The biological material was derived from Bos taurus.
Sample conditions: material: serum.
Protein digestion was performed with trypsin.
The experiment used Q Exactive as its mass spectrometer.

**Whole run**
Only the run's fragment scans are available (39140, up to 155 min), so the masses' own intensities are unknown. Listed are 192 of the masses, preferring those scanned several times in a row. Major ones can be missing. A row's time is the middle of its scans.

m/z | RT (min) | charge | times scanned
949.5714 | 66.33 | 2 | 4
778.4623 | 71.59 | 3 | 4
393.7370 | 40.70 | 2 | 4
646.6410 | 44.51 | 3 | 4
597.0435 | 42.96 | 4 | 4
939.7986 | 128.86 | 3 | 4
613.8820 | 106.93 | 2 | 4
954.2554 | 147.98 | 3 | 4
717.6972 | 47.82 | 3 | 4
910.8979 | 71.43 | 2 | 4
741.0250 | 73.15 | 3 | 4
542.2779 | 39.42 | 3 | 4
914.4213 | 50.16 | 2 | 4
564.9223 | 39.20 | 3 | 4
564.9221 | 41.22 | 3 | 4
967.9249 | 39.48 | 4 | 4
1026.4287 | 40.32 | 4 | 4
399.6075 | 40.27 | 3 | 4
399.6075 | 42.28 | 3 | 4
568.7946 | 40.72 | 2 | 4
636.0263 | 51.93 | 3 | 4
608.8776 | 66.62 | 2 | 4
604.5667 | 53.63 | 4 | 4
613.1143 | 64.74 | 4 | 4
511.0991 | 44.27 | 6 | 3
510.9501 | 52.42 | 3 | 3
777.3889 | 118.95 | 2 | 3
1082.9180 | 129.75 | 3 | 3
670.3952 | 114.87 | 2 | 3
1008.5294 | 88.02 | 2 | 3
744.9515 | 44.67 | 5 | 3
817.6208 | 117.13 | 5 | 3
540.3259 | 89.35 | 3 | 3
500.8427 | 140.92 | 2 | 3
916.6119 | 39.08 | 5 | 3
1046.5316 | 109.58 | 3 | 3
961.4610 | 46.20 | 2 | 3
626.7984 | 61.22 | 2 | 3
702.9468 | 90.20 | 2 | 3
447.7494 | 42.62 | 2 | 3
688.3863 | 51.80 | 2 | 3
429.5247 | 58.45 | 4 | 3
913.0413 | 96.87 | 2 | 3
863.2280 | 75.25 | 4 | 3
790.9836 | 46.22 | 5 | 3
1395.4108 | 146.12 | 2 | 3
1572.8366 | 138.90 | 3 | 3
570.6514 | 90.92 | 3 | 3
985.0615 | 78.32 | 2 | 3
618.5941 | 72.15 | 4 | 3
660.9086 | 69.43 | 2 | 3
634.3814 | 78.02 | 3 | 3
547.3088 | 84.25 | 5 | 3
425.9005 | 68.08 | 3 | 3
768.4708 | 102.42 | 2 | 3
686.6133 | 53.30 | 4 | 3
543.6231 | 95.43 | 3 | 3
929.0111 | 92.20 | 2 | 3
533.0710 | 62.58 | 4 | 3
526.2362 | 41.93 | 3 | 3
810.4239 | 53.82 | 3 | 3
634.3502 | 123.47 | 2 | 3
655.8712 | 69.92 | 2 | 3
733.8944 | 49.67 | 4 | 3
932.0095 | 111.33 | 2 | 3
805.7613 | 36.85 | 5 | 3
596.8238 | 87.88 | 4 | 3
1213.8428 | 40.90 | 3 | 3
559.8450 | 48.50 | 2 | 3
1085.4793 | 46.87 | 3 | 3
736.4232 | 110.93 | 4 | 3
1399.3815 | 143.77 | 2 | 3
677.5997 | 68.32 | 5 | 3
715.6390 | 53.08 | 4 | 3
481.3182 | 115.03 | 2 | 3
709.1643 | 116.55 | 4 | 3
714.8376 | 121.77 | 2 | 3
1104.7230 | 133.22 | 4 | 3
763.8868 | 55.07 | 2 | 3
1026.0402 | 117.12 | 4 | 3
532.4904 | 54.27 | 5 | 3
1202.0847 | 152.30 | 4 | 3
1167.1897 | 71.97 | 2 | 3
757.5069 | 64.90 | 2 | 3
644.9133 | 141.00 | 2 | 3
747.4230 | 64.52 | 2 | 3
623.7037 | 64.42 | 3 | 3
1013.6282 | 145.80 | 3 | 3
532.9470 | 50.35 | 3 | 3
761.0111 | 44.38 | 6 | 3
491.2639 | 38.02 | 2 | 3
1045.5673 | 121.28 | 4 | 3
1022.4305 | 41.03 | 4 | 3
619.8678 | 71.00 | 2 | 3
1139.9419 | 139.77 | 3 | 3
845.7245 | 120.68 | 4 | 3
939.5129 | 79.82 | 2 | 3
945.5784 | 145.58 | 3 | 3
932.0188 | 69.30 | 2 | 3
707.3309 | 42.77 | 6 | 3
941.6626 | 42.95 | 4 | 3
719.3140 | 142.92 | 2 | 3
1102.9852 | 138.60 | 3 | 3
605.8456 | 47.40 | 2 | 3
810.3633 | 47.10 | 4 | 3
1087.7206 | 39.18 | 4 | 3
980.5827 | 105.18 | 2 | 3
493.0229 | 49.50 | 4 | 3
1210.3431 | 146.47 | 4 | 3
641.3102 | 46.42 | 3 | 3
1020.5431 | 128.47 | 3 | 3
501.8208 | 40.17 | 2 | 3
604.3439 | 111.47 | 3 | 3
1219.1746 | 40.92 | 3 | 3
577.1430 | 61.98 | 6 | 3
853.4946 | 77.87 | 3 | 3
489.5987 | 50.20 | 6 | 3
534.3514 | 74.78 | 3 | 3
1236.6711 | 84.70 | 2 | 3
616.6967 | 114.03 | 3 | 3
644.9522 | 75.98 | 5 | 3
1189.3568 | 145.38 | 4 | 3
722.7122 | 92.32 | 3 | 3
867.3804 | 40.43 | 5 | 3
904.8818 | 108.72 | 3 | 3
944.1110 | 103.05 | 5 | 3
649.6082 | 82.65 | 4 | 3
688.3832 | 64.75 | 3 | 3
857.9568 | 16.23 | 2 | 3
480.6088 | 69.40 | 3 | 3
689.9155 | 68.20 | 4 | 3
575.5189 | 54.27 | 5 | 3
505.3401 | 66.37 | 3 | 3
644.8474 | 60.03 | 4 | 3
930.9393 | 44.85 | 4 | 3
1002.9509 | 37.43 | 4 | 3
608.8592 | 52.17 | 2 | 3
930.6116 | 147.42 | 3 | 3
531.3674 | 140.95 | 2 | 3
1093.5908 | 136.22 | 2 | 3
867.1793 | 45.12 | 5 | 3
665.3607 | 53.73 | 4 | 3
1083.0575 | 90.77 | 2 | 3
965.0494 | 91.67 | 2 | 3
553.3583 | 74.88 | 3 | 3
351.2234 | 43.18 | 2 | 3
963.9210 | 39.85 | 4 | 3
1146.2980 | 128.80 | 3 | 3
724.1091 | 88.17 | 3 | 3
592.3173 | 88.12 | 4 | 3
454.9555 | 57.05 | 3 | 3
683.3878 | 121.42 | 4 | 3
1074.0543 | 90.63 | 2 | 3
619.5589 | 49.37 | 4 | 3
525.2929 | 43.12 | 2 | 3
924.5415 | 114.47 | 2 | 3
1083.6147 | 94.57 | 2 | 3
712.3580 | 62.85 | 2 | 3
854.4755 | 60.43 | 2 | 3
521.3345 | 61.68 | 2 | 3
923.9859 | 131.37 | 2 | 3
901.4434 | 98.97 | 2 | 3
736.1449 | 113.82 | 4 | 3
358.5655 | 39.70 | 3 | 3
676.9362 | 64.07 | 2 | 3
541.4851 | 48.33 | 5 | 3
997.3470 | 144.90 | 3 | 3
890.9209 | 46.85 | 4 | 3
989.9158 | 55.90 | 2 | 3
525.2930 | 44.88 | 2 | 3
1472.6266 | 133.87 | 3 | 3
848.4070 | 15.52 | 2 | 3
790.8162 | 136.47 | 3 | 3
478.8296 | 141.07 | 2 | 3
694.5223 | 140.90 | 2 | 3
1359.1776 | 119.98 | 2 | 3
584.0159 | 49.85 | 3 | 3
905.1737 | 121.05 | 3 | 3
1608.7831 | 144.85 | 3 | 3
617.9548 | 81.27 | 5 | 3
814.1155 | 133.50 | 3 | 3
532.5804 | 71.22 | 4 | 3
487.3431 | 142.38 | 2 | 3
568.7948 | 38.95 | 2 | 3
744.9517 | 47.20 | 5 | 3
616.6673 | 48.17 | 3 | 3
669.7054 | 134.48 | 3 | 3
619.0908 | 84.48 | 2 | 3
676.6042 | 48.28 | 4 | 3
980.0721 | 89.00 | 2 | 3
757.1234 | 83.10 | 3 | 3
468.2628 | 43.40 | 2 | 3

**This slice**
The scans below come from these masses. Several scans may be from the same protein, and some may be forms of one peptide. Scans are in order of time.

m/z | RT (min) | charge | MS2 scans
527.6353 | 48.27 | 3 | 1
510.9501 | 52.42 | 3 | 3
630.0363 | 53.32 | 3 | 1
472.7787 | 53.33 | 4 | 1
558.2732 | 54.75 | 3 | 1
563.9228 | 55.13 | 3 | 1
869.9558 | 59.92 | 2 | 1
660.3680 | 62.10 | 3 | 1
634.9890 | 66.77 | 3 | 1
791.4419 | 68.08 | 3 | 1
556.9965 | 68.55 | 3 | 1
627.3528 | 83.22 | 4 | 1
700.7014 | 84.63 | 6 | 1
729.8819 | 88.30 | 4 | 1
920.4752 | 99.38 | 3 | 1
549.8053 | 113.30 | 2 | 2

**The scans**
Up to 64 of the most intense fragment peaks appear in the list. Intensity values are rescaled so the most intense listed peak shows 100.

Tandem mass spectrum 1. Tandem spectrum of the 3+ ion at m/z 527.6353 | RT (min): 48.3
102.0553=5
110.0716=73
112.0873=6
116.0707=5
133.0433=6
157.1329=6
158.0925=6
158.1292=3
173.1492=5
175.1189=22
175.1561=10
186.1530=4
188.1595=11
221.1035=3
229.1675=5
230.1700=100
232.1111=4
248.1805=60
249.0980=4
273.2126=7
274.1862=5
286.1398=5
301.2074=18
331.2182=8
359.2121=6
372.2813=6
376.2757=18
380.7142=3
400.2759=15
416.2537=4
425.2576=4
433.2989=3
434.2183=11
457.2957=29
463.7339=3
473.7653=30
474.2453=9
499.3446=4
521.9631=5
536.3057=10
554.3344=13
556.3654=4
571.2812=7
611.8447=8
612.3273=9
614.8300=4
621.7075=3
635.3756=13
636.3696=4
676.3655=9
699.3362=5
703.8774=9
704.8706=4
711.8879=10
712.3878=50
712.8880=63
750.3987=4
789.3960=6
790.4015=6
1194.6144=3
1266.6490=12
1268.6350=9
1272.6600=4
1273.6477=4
Peak annotations: 376.28 y1; 536.31 y2; 635.38 y3; 750.40 y4; 554.33 y5(2+); 611.84 y6(2+); 359.21 b1; 474.25 b2; 416.25 b3(2+); 473.77 b4(2+); 331.22 a1; 521.96 prec-NH3(3+); 102.06 immonium E; 133.04 immonium C(cam); 230.17 whole tag
Likeliest peptide: [+229.1629]-EDK[+229.1629]DVC[+57.0215]K[+229.1629] (prob. 99%)
From: Albumin (ALB, P02769)

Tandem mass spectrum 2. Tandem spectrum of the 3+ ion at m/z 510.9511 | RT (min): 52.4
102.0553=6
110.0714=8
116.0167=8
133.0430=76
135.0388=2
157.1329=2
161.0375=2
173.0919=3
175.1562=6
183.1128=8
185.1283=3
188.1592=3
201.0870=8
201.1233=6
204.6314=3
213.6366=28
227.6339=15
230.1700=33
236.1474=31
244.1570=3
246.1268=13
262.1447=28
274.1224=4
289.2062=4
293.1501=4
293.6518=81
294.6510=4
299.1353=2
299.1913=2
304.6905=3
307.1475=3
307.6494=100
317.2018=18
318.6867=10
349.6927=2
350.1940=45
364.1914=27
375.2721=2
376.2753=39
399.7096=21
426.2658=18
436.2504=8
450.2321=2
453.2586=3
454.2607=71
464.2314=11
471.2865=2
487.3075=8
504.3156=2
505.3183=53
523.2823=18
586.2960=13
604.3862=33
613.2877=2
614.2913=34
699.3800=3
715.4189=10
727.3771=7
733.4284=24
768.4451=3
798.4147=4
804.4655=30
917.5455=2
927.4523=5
Peak annotations: 376.28 y1; 505.32 y2; 604.39 y3; 733.43 y4; 804.47 y5; 917.55 y6; 317.20 b1; 454.26 b2; 227.63 b2(2+); 614.29 b3; 307.65 b3(2+); 727.38 b4; 364.19 b4(2+); 798.41 b5; 399.71 b5(2+); 927.45 b6; 464.23 b6(2+); 487.31 y2-H2O; 244.16 y2-H2O(2+); 715.42 y4-H2O; 436.25 b2-H2O; 289.21 a1; 426.27 a2; 586.30 a3; 699.38 a4; 157.13 internal IA-CO; 173.09 internal AE-CO; 185.13 internal IA; 201.09 internal AE; 246.13 internal C[+57.0215]I-CO; 274.12 internal C[+57.0215]I; 102.06 immonium E; 110.07 immonium H; 133.04 immonium C(cam); 230.17 whole tag
Likeliest peptide: [+229.1629]-SHC[+57.0215]IAEVEK[+229.1629] (prob. 99%)
From: Albumin (ALB, P02769)

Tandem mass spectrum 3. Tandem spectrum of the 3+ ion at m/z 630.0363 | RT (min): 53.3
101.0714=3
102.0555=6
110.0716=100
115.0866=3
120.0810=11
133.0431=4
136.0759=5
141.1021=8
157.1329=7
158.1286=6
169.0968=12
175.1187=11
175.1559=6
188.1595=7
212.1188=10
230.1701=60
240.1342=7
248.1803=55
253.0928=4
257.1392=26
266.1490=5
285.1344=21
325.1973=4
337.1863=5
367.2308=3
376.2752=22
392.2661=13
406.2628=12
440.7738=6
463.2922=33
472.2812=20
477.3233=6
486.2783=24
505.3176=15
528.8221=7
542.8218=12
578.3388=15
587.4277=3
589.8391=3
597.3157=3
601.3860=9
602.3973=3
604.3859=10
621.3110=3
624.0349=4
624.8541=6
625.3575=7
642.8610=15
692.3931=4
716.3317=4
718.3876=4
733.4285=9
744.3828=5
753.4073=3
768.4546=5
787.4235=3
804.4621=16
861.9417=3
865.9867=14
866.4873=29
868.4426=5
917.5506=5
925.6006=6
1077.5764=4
Compared with scan 2, this peptide measures about 357.26 Da heavier. Shared peaks include scan 2's y1, y2, y3, y4, y5 and y6. Shifted by that mass, divided by the ion's charge: scan 2's b2(2+) to 406.26 (b3(2+) here), b3(2+) to 486.28 (b4(2+) here), b4(2+) to 542.82 (b5(2+) here), b5(2+) to 578.34 (b6(2+) here), b6(2+) to 642.86 (b7(2+) here).
Peak annotations: 376.28 y1; 505.32 y2; 604.39 y3; 733.43 y4; 804.46 y5; 917.55 y6; 1077.58 y7; 587.43 b1; 406.26 b3(2+); 486.28 b4(2+); 542.82 b5(2+); 578.34 b6(2+); 642.86 b7(2+); 692.39 b8(2+); 624.03 prec-H2O(3+); 102.06 immonium E; 110.07 immonium H; 133.04 immonium C(cam); 230.17 whole tag
Likeliest peptide: [+229.1629]-K[+229.1629]SHC[+57.0215]IAEVEK[+229.1629] (prob. 99%)
From: Albumin (ALB, P02769)

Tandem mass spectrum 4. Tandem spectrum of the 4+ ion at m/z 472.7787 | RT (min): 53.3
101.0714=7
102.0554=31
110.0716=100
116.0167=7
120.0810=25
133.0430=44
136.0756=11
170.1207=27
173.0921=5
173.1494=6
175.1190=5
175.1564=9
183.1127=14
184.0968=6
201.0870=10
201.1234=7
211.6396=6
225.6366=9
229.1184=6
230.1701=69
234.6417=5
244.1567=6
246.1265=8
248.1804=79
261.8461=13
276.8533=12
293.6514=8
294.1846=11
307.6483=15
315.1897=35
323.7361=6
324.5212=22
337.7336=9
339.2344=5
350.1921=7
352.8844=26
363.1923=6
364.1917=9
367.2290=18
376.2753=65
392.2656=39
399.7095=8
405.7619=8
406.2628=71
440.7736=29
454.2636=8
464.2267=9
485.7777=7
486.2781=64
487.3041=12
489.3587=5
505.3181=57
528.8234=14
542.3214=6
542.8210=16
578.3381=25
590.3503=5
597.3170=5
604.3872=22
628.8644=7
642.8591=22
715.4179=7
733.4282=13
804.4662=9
The same neutral mass as scan 3, at another charge and at about the same time. Recurring here: scan 3's b5(2+), b6(2+), b7(2+), y1, y2, y3, y4 and y5.
Peak annotations: 376.28 y1; 505.32 y2; 604.39 y3; 733.43 y4; 804.47 y5; 337.73 b2(2+); 406.26 b3(2+); 486.28 b4(2+); 324.52 b4(3+); 542.82 b5(2+); 578.34 b6(2+); 642.86 b7(2+); 487.30 y2-H2O; 244.16 y2-H2O(2+); 294.18 y3-NH3(2+); 715.42 y4-H2O; 173.09 internal AE-CO; 201.09 internal AE; 201.12 internal EV-CO; 229.12 internal EV; 102.06 immonium E; 110.07 immonium H; 133.04 immonium C(cam); 230.17 whole tag
Likeliest peptide: [+229.1629]-K[+229.1629]SHC[+57.0215]IAEVEK[+229.1629] (prob. 99%)
From: Albumin (ALB, P02769)

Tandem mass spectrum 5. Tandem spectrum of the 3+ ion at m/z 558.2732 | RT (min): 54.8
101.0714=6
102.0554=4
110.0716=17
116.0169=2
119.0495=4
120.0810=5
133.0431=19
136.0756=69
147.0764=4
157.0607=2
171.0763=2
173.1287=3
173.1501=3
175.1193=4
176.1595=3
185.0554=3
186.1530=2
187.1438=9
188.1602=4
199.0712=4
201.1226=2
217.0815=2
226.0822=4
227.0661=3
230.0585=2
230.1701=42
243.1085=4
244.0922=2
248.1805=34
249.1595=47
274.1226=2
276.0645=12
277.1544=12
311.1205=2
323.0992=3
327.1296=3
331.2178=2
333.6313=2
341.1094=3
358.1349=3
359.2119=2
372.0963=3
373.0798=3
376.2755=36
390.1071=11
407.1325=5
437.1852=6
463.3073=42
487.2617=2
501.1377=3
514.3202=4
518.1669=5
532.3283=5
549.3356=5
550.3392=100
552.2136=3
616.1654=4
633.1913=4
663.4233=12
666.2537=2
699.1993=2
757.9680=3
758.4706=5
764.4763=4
Peak annotations: 376.28 y1; 463.31 y2; 550.34 y3; 663.42 y4; 764.48 y5; 277.15 b2; 437.19 b3; 552.21 b4; 666.25 b5; 532.33 y3-H2O; 249.16 a2; 173.13 internal IS-CO; 199.07 internal DT-H2O; 201.12 internal IS; 217.08 internal DT; 243.11 internal NQ; 244.09 internal QD; 274.12 internal IC[+57.0215]; 276.06 internal C[+57.0215]D; 358.13 internal DNQ; 390.11 internal C[+57.0215]DN; 518.17 internal C[+57.0215]DNQ; 101.07 immonium Q; 133.04 immonium C(cam); 136.08 immonium Y; 230.17 whole tag
Likeliest peptide: YIC[+57.0215]DNQDTISSK[+229.1629] (prob. 99%)
From: Albumin (ALB, P02769)

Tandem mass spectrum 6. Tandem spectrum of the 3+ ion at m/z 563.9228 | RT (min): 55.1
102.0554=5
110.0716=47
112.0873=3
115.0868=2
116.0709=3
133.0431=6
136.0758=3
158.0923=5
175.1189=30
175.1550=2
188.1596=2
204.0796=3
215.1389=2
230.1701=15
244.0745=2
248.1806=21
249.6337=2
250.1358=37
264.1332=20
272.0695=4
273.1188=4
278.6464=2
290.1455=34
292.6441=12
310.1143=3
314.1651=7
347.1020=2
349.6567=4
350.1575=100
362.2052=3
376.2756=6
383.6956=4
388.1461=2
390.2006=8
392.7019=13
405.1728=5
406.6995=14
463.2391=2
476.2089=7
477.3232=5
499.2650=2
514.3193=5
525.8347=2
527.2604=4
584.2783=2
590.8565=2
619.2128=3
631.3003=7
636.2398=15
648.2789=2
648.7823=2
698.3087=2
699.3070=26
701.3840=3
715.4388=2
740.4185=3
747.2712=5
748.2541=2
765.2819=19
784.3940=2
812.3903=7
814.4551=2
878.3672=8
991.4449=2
Peak annotations: 175.12 y1; 290.15 y2; 405.17 y3; 476.21 y4; 636.24 y5; 765.28 y6; 878.37 y7; 991.44 y8; 390.20 b1; 527.26 b2; 264.13 b2(2+); 584.28 b3; 292.64 b3(2+); 699.31 b4; 350.16 b4(2+); 812.39 b5; 406.70 b5(2+); 463.24 b6(2+); 158.09 y1-NH3; 273.12 y2-NH3; 388.15 y3-NH3; 619.21 y5-NH3; 747.27 y6-H2O; 748.25 y6-NH3; 362.21 a1; 499.27 a2; 784.39 a5; 310.11 internal HGD; 347.10 internal C[+57.0215]AD; 102.06 immonium E; 110.07 immonium H; 112.09 immonium R-NH3; 133.04 immonium C(cam); 230.17 whole tag
Likeliest peptide: [+229.1629]-C[+57.0215]HGDLLEC[+57.0215]ADDR (prob. 99%)
From: Albumin (ALB, P02769)

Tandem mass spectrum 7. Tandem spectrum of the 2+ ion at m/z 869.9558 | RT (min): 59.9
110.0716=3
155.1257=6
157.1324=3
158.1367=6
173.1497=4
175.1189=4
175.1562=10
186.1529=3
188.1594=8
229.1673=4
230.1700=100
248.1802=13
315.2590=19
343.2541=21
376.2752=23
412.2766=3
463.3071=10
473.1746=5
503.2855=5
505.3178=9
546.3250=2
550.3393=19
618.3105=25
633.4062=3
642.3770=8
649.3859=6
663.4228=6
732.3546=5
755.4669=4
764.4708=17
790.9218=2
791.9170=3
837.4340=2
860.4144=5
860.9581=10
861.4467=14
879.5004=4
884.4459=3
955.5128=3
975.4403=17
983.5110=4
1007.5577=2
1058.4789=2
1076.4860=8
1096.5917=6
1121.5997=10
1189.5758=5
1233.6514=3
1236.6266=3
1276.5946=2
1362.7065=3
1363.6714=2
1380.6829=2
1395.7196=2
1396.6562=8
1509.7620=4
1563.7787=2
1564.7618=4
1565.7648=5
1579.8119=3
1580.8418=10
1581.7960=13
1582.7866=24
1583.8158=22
Relative to scan 5, the neutral mass is about 66.10 Da heavier. Shared peaks include scan 5's y1, y2, y3, y4 and y5. Shifted by that mass: scan 5's b2 to 343.25 (b1 here), b3 to 503.29 (b2 here), b4 to 618.31 (b3 here), b5 to 732.35 (b4 here).
Peak annotations: 376.28 y1; 463.31 y2; 550.34 y3; 663.42 y4; 764.47 y5; 879.50 y6; 1007.56 y7; 1121.60 y8; 1236.63 y9; 1396.66 y10; 343.25 b1; 503.29 b2; 618.31 b3; 732.35 b4; 860.41 b5; 975.44 b6; 1076.49 b7; 1189.58 b8; 1276.59 b9; 1058.48 b7-H2O; 315.26 a1; 860.96 prec-H2O(2+); 861.45 prec-NH3(2+); 230.17 whole tag
Likeliest peptide: [+229.1629]-IC[+57.0215]DNQDTISSK[+229.1629] (prob. 99%)
From: Albumin (ALB, P02769)

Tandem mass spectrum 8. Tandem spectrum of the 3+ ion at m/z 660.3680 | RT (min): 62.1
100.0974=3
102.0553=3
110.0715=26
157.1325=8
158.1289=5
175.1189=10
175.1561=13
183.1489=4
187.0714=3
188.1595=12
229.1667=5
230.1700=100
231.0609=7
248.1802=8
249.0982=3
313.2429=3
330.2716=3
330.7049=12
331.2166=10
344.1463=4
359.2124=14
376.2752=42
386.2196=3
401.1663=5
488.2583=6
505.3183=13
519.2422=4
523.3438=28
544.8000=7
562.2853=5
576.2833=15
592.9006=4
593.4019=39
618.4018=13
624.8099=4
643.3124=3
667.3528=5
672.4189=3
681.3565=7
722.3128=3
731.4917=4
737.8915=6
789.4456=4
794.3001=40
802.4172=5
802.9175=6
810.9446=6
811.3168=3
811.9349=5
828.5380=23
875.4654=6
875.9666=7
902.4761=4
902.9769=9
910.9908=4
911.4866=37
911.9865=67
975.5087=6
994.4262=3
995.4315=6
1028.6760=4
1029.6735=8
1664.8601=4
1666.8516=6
Peak annotations: 376.28 y1; 505.32 y2; 618.40 y3; 731.49 y4; 828.54 y5; 593.40 y6(2+); 810.94 y9(2+); 359.21 b1; 519.24 b2; 794.30 b4; 576.28 b5(2+); 624.81 b6(2+); 681.36 b7(2+); 737.89 b8(2+); 802.42 b9(2+); 331.22 a1; 102.06 immonium E; 230.17 whole tag; 802.92 b9(2+)+i
Likeliest peptide: [+229.1629]-EC[+57.0215]C[+57.0215]DK[+229.1629]PLLEK[+229.1629] (prob. 99%)
From: Albumin (ALB, P02769)

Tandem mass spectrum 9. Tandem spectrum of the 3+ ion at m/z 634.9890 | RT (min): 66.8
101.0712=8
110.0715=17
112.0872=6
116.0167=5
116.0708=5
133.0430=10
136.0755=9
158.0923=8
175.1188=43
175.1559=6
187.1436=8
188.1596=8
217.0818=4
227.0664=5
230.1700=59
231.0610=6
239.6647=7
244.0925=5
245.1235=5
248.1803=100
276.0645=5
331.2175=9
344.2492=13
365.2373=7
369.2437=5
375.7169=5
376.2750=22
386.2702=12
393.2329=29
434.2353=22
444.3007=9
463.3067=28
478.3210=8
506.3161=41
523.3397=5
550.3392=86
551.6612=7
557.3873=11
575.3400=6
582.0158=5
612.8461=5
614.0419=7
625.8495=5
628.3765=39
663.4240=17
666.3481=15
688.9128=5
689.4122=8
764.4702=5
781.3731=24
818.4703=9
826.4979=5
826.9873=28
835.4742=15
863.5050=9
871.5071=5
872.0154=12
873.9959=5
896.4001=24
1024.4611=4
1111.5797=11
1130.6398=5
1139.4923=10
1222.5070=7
Against scan 5, the neutral mass is about 230.15 Da heavier. Shared peaks include that scan's y1, y2, y3, y4 and y5. Moved by the same mass: that scan's b5 to 896.40.
Peak annotations: 376.28 y1; 463.31 y2; 550.34 y3; 663.42 y4; 764.47 y5; 393.23 b1; 506.32 b2; 666.35 b3; 781.37 b4; 896.40 b5; 1024.46 b6; 1139.49 b7; 365.24 a1; 478.32 a2; 101.07 immonium Q; 133.04 immonium C(cam); 136.08 immonium Y; 230.17 whole tag
Likeliest peptide: [+229.1629]-YIC[+57.0215]DN[+0.9840]QDTISSK[+229.1629] (prob. 99%)
From: Albumin (ALB, P02769)

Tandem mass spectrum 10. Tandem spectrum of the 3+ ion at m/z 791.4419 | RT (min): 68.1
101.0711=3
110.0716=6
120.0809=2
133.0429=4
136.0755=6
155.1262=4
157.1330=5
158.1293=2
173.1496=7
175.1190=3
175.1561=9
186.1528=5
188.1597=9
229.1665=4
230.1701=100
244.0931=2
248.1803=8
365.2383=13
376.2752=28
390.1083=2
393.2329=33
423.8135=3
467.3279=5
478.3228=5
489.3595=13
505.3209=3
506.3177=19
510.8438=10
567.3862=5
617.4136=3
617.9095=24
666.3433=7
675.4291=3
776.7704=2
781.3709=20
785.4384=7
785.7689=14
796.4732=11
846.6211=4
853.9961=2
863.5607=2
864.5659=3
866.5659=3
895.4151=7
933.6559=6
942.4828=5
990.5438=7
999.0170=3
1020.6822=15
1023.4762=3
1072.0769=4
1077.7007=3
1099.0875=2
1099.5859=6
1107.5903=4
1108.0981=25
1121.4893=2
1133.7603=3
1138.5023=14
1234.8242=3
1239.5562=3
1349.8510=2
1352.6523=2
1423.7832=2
Against scan 9, this peptide measures about 469.36 Da heavier. Shared peaks include scan 9's b1, b2, b3, b4 and y1.
Peak annotations: 376.28 y1; 489.36 y2; 846.62 y3; 423.81 y3(2+); 933.66 y4; 467.33 y4(2+); 1020.68 y5; 510.84 y5(2+); 1133.76 y6; 567.39 y6(2+); 1234.82 y7; 617.91 y7(2+); 1349.85 y8; 675.43 y8(2+); 796.47 y10(2+); 854.00 y11(2+); 990.54 y13(2+); 393.23 b1; 506.32 b2; 666.34 b3; 781.37 b4; 895.42 b5; 1023.48 b6; 1138.50 b7; 1239.56 b8; 942.48 b12(2+); 999.02 b13(2+); 1121.49 b7-NH3; 365.24 a1; 478.32 a2; 785.44 prec-H2O(3+); 785.77 prec-NH3(3+); 244.09 internal QD; 390.11 internal C[+57.0215]DN; 101.07 immonium Q; 133.04 immonium C(cam); 136.08 immonium Y; 230.17 whole tag
Likeliest peptide: [+229.1629]-YIC[+57.0215]DNQDTISSK[+229.1629]LK[+229.1629] (prob. 99%)
From: Albumin (ALB, P02769)

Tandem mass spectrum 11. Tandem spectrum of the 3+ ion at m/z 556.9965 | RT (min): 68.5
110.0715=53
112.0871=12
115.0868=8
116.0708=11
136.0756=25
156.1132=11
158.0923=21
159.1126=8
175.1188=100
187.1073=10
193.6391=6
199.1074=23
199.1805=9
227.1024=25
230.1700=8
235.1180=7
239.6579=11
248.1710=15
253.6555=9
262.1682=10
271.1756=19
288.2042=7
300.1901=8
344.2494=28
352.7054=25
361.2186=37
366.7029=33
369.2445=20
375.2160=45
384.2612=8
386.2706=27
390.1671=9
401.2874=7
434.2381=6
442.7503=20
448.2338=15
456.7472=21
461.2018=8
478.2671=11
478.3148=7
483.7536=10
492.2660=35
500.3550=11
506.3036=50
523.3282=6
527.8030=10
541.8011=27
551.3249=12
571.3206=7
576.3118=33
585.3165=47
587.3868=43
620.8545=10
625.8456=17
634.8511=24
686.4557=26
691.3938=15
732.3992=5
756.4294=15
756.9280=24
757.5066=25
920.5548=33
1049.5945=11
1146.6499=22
Peak annotations: 175.12 y1; 288.20 y2; 401.29 y3; 500.36 y4; 587.39 y5; 686.46 y6; 920.55 y8; 1049.59 y9; 1146.65 y10; 386.27 b1; 193.64 b1(2+); 523.33 b2; 262.17 b2(2+); 375.22 b4(2+); 456.75 b5(2+); 492.27 b6(2+); 541.80 b7(2+); 585.32 b8(2+); 634.85 b9(2+); 691.39 b10(2+); 158.09 y1-NH3; 271.18 y2-NH3; 384.26 y3-NH3; 506.30 b2-NH3; 253.66 b2-NH3(2+); 732.40 b4-NH3; 366.70 b4-NH3(2+); 448.23 b5-NH3(2+); 483.75 b6-NH3(2+); 576.31 b8-H2O(2+); 625.85 b9-H2O(2+); 551.32 prec-NH3(3+); 159.11 internal VS-CO; 187.11 internal VS; 199.11 internal PE-CO; 227.10 internal PE; 235.12 internal HP; 300.19 internal SVL; 390.17 internal PEY; 461.20 internal PEYA; 110.07 immonium H; 112.09 immonium R-NH3; 136.08 immonium Y; 230.17 whole tag
Likeliest peptide: [+229.1629]-RHPEYAVSVLLR (prob. 99%)
From: Albumin (ALB, P02769)

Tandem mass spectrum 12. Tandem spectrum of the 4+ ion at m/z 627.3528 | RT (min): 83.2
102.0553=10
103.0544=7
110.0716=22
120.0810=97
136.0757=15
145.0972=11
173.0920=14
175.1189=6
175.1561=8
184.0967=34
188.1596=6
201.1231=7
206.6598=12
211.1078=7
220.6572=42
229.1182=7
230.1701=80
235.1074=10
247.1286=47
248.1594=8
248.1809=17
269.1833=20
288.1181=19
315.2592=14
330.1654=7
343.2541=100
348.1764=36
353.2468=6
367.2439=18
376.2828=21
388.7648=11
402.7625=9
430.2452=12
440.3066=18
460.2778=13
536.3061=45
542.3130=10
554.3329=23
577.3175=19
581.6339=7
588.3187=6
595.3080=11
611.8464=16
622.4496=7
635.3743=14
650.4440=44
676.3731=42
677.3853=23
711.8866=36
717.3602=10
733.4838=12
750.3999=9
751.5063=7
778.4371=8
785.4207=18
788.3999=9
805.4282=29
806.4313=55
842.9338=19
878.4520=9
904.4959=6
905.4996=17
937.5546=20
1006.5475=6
Relative to scan 1, the neutral mass is about 925.50 Da heavier. The peaks in common include scan 1's y2, y3, y4, y5(2+) and y6(2+).
Peak annotations: 536.31 y2; 635.37 y3; 750.40 y4; 554.33 y5(2+); 611.85 y6(2+); 676.37 y7(2+); 711.89 y8(2+); 785.42 y9(2+); 842.93 y10(2+); 878.45 y11(2+); 343.25 b1; 440.31 b2; 650.44 b4; 937.55 b7; 733.48 b5-H2O; 315.26 a1; 622.45 a4; 145.10 internal TA-CO; 173.09 internal TA; 288.12 internal TAD; 588.32 internal DK[+229.1629]D; 595.31 internal PPLTAD; 717.36 internal EDK[+229.1629]D; 102.06 immonium E; 120.08 immonium F; 230.17 whole tag
Likeliest peptide: [+229.1629]-LPPLTADFAEDK[+229.1629]DVC[+57.0215]K[+229.1629] (prob. 99%)
From: Albumin (ALB, P02769)

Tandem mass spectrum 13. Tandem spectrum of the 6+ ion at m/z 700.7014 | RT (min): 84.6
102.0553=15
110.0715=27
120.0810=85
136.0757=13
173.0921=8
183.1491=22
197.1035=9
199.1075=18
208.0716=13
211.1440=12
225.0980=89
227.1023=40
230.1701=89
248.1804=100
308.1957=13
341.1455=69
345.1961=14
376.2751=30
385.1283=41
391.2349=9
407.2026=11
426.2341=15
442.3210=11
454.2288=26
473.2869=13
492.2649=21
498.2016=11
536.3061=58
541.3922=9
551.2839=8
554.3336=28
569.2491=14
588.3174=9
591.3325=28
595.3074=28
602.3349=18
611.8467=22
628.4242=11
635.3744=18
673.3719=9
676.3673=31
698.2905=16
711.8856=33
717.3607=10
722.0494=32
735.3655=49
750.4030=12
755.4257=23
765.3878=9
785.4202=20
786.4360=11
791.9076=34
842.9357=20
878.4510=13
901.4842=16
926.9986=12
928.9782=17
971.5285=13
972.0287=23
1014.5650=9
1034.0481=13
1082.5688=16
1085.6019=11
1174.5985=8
Relative to scan 12, the neutral mass is about 1692.78 Da heavier. The peaks in common include that scan's y4, y5(2+), y6(2+), y7(2+), y8(2+), y9(2+), y10(2+) and y11(2+).
Peak annotations: 376.28 y1; 536.31 y2; 635.37 y3; 750.40 y4; 554.33 y5(2+); 611.85 y6(2+); 676.37 y7(2+); 711.89 y8(2+); 785.42 y9(2+); 842.94 y10(2+); 878.45 y11(2+); 928.98 y12(2+); 1034.05 y14(2+); 1082.57 y15(2+); 722.05 y15(3+); 225.10 b2; 385.13 b3; 569.25 b5; 698.29 b6; 735.37 b11(2+); 791.91 b12(2+); 197.10 a2; 173.09 internal TA; 183.15 internal IP-CO; 199.11 internal PE-CO; 211.14 internal IP; 227.10 internal PE; 308.20 internal LPP; 341.15 internal PEN; 454.23 internal IPEN; 551.28 internal PENLP; 588.32 internal DK[+229.1629]D; 595.31 internal PPLTAD; 602.33 internal EK[+229.1629]D; 673.37 internal EK[+229.1629]DA; 717.36 internal EDK[+229.1629]D; 102.06 immonium E; 110.07 immonium H; 120.08 immonium F; 230.17 whole tag
Likeliest peptide: SHC[+57.0215]IAEVEK[+229.1629]DAIPENLPPLTADFAEDK[+229.1629]DVC[+57.0215]K[+229.1629] (prob. 99%)
From: Albumin (ALB, P02769)

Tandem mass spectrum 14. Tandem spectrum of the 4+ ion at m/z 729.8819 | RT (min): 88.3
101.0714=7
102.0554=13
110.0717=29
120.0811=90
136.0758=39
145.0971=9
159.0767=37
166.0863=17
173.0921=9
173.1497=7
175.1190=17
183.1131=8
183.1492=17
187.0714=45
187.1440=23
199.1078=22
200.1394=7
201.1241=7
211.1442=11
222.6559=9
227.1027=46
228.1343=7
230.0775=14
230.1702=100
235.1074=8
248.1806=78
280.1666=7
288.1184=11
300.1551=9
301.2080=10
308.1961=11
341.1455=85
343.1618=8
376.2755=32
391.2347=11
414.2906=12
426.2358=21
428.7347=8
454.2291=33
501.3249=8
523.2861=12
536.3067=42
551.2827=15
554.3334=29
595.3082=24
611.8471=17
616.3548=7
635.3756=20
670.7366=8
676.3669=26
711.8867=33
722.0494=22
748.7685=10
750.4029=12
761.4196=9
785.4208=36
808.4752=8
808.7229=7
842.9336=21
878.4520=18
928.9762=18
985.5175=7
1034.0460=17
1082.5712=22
Relative to scan 12, this peptide measures about 410.12 Da heavier. Recurring here: that scan's y4, y5(2+), y6(2+), y7(2+), y8(2+), y9(2+), y10(2+) and y11(2+).
Peak annotations: 376.28 y1; 536.31 y2; 635.38 y3; 750.40 y4; 554.33 y5(2+); 611.85 y6(2+); 676.37 y7(2+); 711.89 y8(2+); 785.42 y9(2+); 842.93 y10(2+); 878.45 y11(2+); 928.98 y12(2+); 985.52 y13(2+); 1034.05 y14(2+); 1082.57 y15(2+); 722.05 y15(3+); 187.07 b2; 300.16 b3; 159.08 a2; 288.12 internal TAD; 308.20 internal LPP; 341.15 internal PEN; 454.23 internal IPEN; 551.28 internal PENLP; 595.31 internal PPLTAD; 102.06 immonium E; 120.08 immonium F; 230.17 whole tag
Likeliest peptide: DAIPENLPPLTADFAEDK[+229.1629]DVC[+57.0215]K[+229.1629] (prob. 99%)
From: Albumin (ALB, P02769)

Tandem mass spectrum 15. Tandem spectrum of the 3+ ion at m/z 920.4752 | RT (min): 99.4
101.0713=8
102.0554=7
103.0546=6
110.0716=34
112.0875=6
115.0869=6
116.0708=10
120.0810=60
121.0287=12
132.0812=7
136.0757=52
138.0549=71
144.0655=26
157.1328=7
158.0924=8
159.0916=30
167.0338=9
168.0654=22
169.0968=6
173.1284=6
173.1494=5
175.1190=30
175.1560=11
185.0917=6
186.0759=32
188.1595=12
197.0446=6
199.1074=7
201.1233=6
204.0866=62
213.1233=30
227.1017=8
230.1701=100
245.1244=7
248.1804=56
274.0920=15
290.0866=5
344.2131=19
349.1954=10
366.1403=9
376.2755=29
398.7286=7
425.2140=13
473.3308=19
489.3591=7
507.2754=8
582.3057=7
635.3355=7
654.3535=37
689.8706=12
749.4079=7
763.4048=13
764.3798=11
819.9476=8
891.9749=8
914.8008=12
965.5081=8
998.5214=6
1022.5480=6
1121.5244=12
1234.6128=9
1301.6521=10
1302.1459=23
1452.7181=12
Peak annotations: 175.12 y1; 425.21 y3; 1121.52 y9; 1234.61 y10; 1452.72 y12; 998.52 y15(2+); 344.21 b1; 507.28 b2; 635.34 b3; 764.38 b4; 654.35 b7(2+); 689.87 b8(2+); 763.40 b9(2+); 819.95 b10(2+); 891.97 b12(2+); 965.51 b13(2+); 158.09 y1-NH3; 245.12 y2-NH3; 914.80 prec-NH3(3+); 101.07 immonium Q; 102.06 immonium E; 112.09 immonium R-NH3; 120.08 immonium F; 136.08 immonium Y; 230.17 whole tag
Likeliest peptide: [+229.1629]-NYQEAK[+229.1629]DAFLGSFLYEYSR (prob. 99%)
From: Albumin (ALB, P02769)

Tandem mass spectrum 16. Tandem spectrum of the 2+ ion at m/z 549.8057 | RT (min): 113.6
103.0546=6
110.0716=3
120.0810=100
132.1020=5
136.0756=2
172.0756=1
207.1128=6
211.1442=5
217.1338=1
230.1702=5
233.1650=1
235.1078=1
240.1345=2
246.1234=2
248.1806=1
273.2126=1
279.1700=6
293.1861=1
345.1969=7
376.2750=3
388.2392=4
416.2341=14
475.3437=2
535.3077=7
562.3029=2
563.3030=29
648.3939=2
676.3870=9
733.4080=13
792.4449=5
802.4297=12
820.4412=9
Peak annotations: 132.10 y1; 279.17 y2; 345.20 b1; 416.23 b2; 563.30 b3; 676.39 b4; 733.41 b5; 820.44 b6; 802.43 b6-H2O; 388.24 a2; 535.31 a3; 648.39 a4; 792.44 a6; 207.11 internal SF-CO; 235.11 internal SF; 120.08 immonium F; 230.17 whole tag
Likeliest peptide: [+229.1629]-DAFLGSFL (prob. 99%)
From: Albumin (ALB, P02769)

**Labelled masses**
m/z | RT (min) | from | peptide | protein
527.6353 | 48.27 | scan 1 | [+229.1629]-EDK[+229.1629]DVC[+57.0215]K[+229.1629] | ALB
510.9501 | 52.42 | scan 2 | [+229.1629]-SHC[+57.0215]IAEVEK[+229.1629] | ALB
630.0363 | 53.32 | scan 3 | [+229.1629]-K[+229.1629]SHC[+57.0215]IAEVEK[+229.1629] | ALB
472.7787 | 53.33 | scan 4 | [+229.1629]-K[+229.1629]SHC[+57.0215]IAEVEK[+229.1629] | ALB
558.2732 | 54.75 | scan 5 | YIC[+57.0215]DNQDTISSK[+229.1629] | ALB
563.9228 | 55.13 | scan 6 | [+229.1629]-C[+57.0215]HGDLLEC[+57.0215]ADDR | ALB
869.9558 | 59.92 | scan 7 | [+229.1629]-IC[+57.0215]DNQDTISSK[+229.1629] | ALB
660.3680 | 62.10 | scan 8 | [+229.1629]-EC[+57.0215]C[+57.0215]DK[+229.1629]PLLEK[+229.1629] | ALB
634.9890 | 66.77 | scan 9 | [+229.1629]-YIC[+57.0215]DN[+0.9840]QDTISSK[+229.1629] | ALB
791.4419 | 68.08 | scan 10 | [+229.1629]-YIC[+57.0215]DNQDTISSK[+229.1629]LK[+229.1629] | ALB
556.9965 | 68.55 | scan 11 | [+229.1629]-RHPEYAVSVLLR | ALB
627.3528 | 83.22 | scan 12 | [+229.1629]-LPPLTADFAEDK[+229.1629]DVC[+57.0215]K[+229.1629] | ALB
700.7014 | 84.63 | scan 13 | SHC[+57.0215]IAEVEK[+229.1629]DAIPENLPPLTADFAEDK[+229.1629]DVC[+57.0215]K[+229.1629] | ALB
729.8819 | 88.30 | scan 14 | DAIPENLPPLTADFAEDK[+229.1629]DVC[+57.0215]K[+229.1629] | ALB
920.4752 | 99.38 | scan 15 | [+229.1629]-NYQEAK[+229.1629]DAFLGSFLYEYSR | ALB
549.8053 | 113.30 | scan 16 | [+229.1629]-DAFLGSFL | ALB

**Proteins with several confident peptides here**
- Scans 1, 2, 3, 4, 5, 6, 7, 8, 9, 10, 11, 12, 13, 14, 15 and 16: 14 peptides of Albumin (ALB, P02769). These scans cover residues 269-280 and 286-371 of its 607 residues.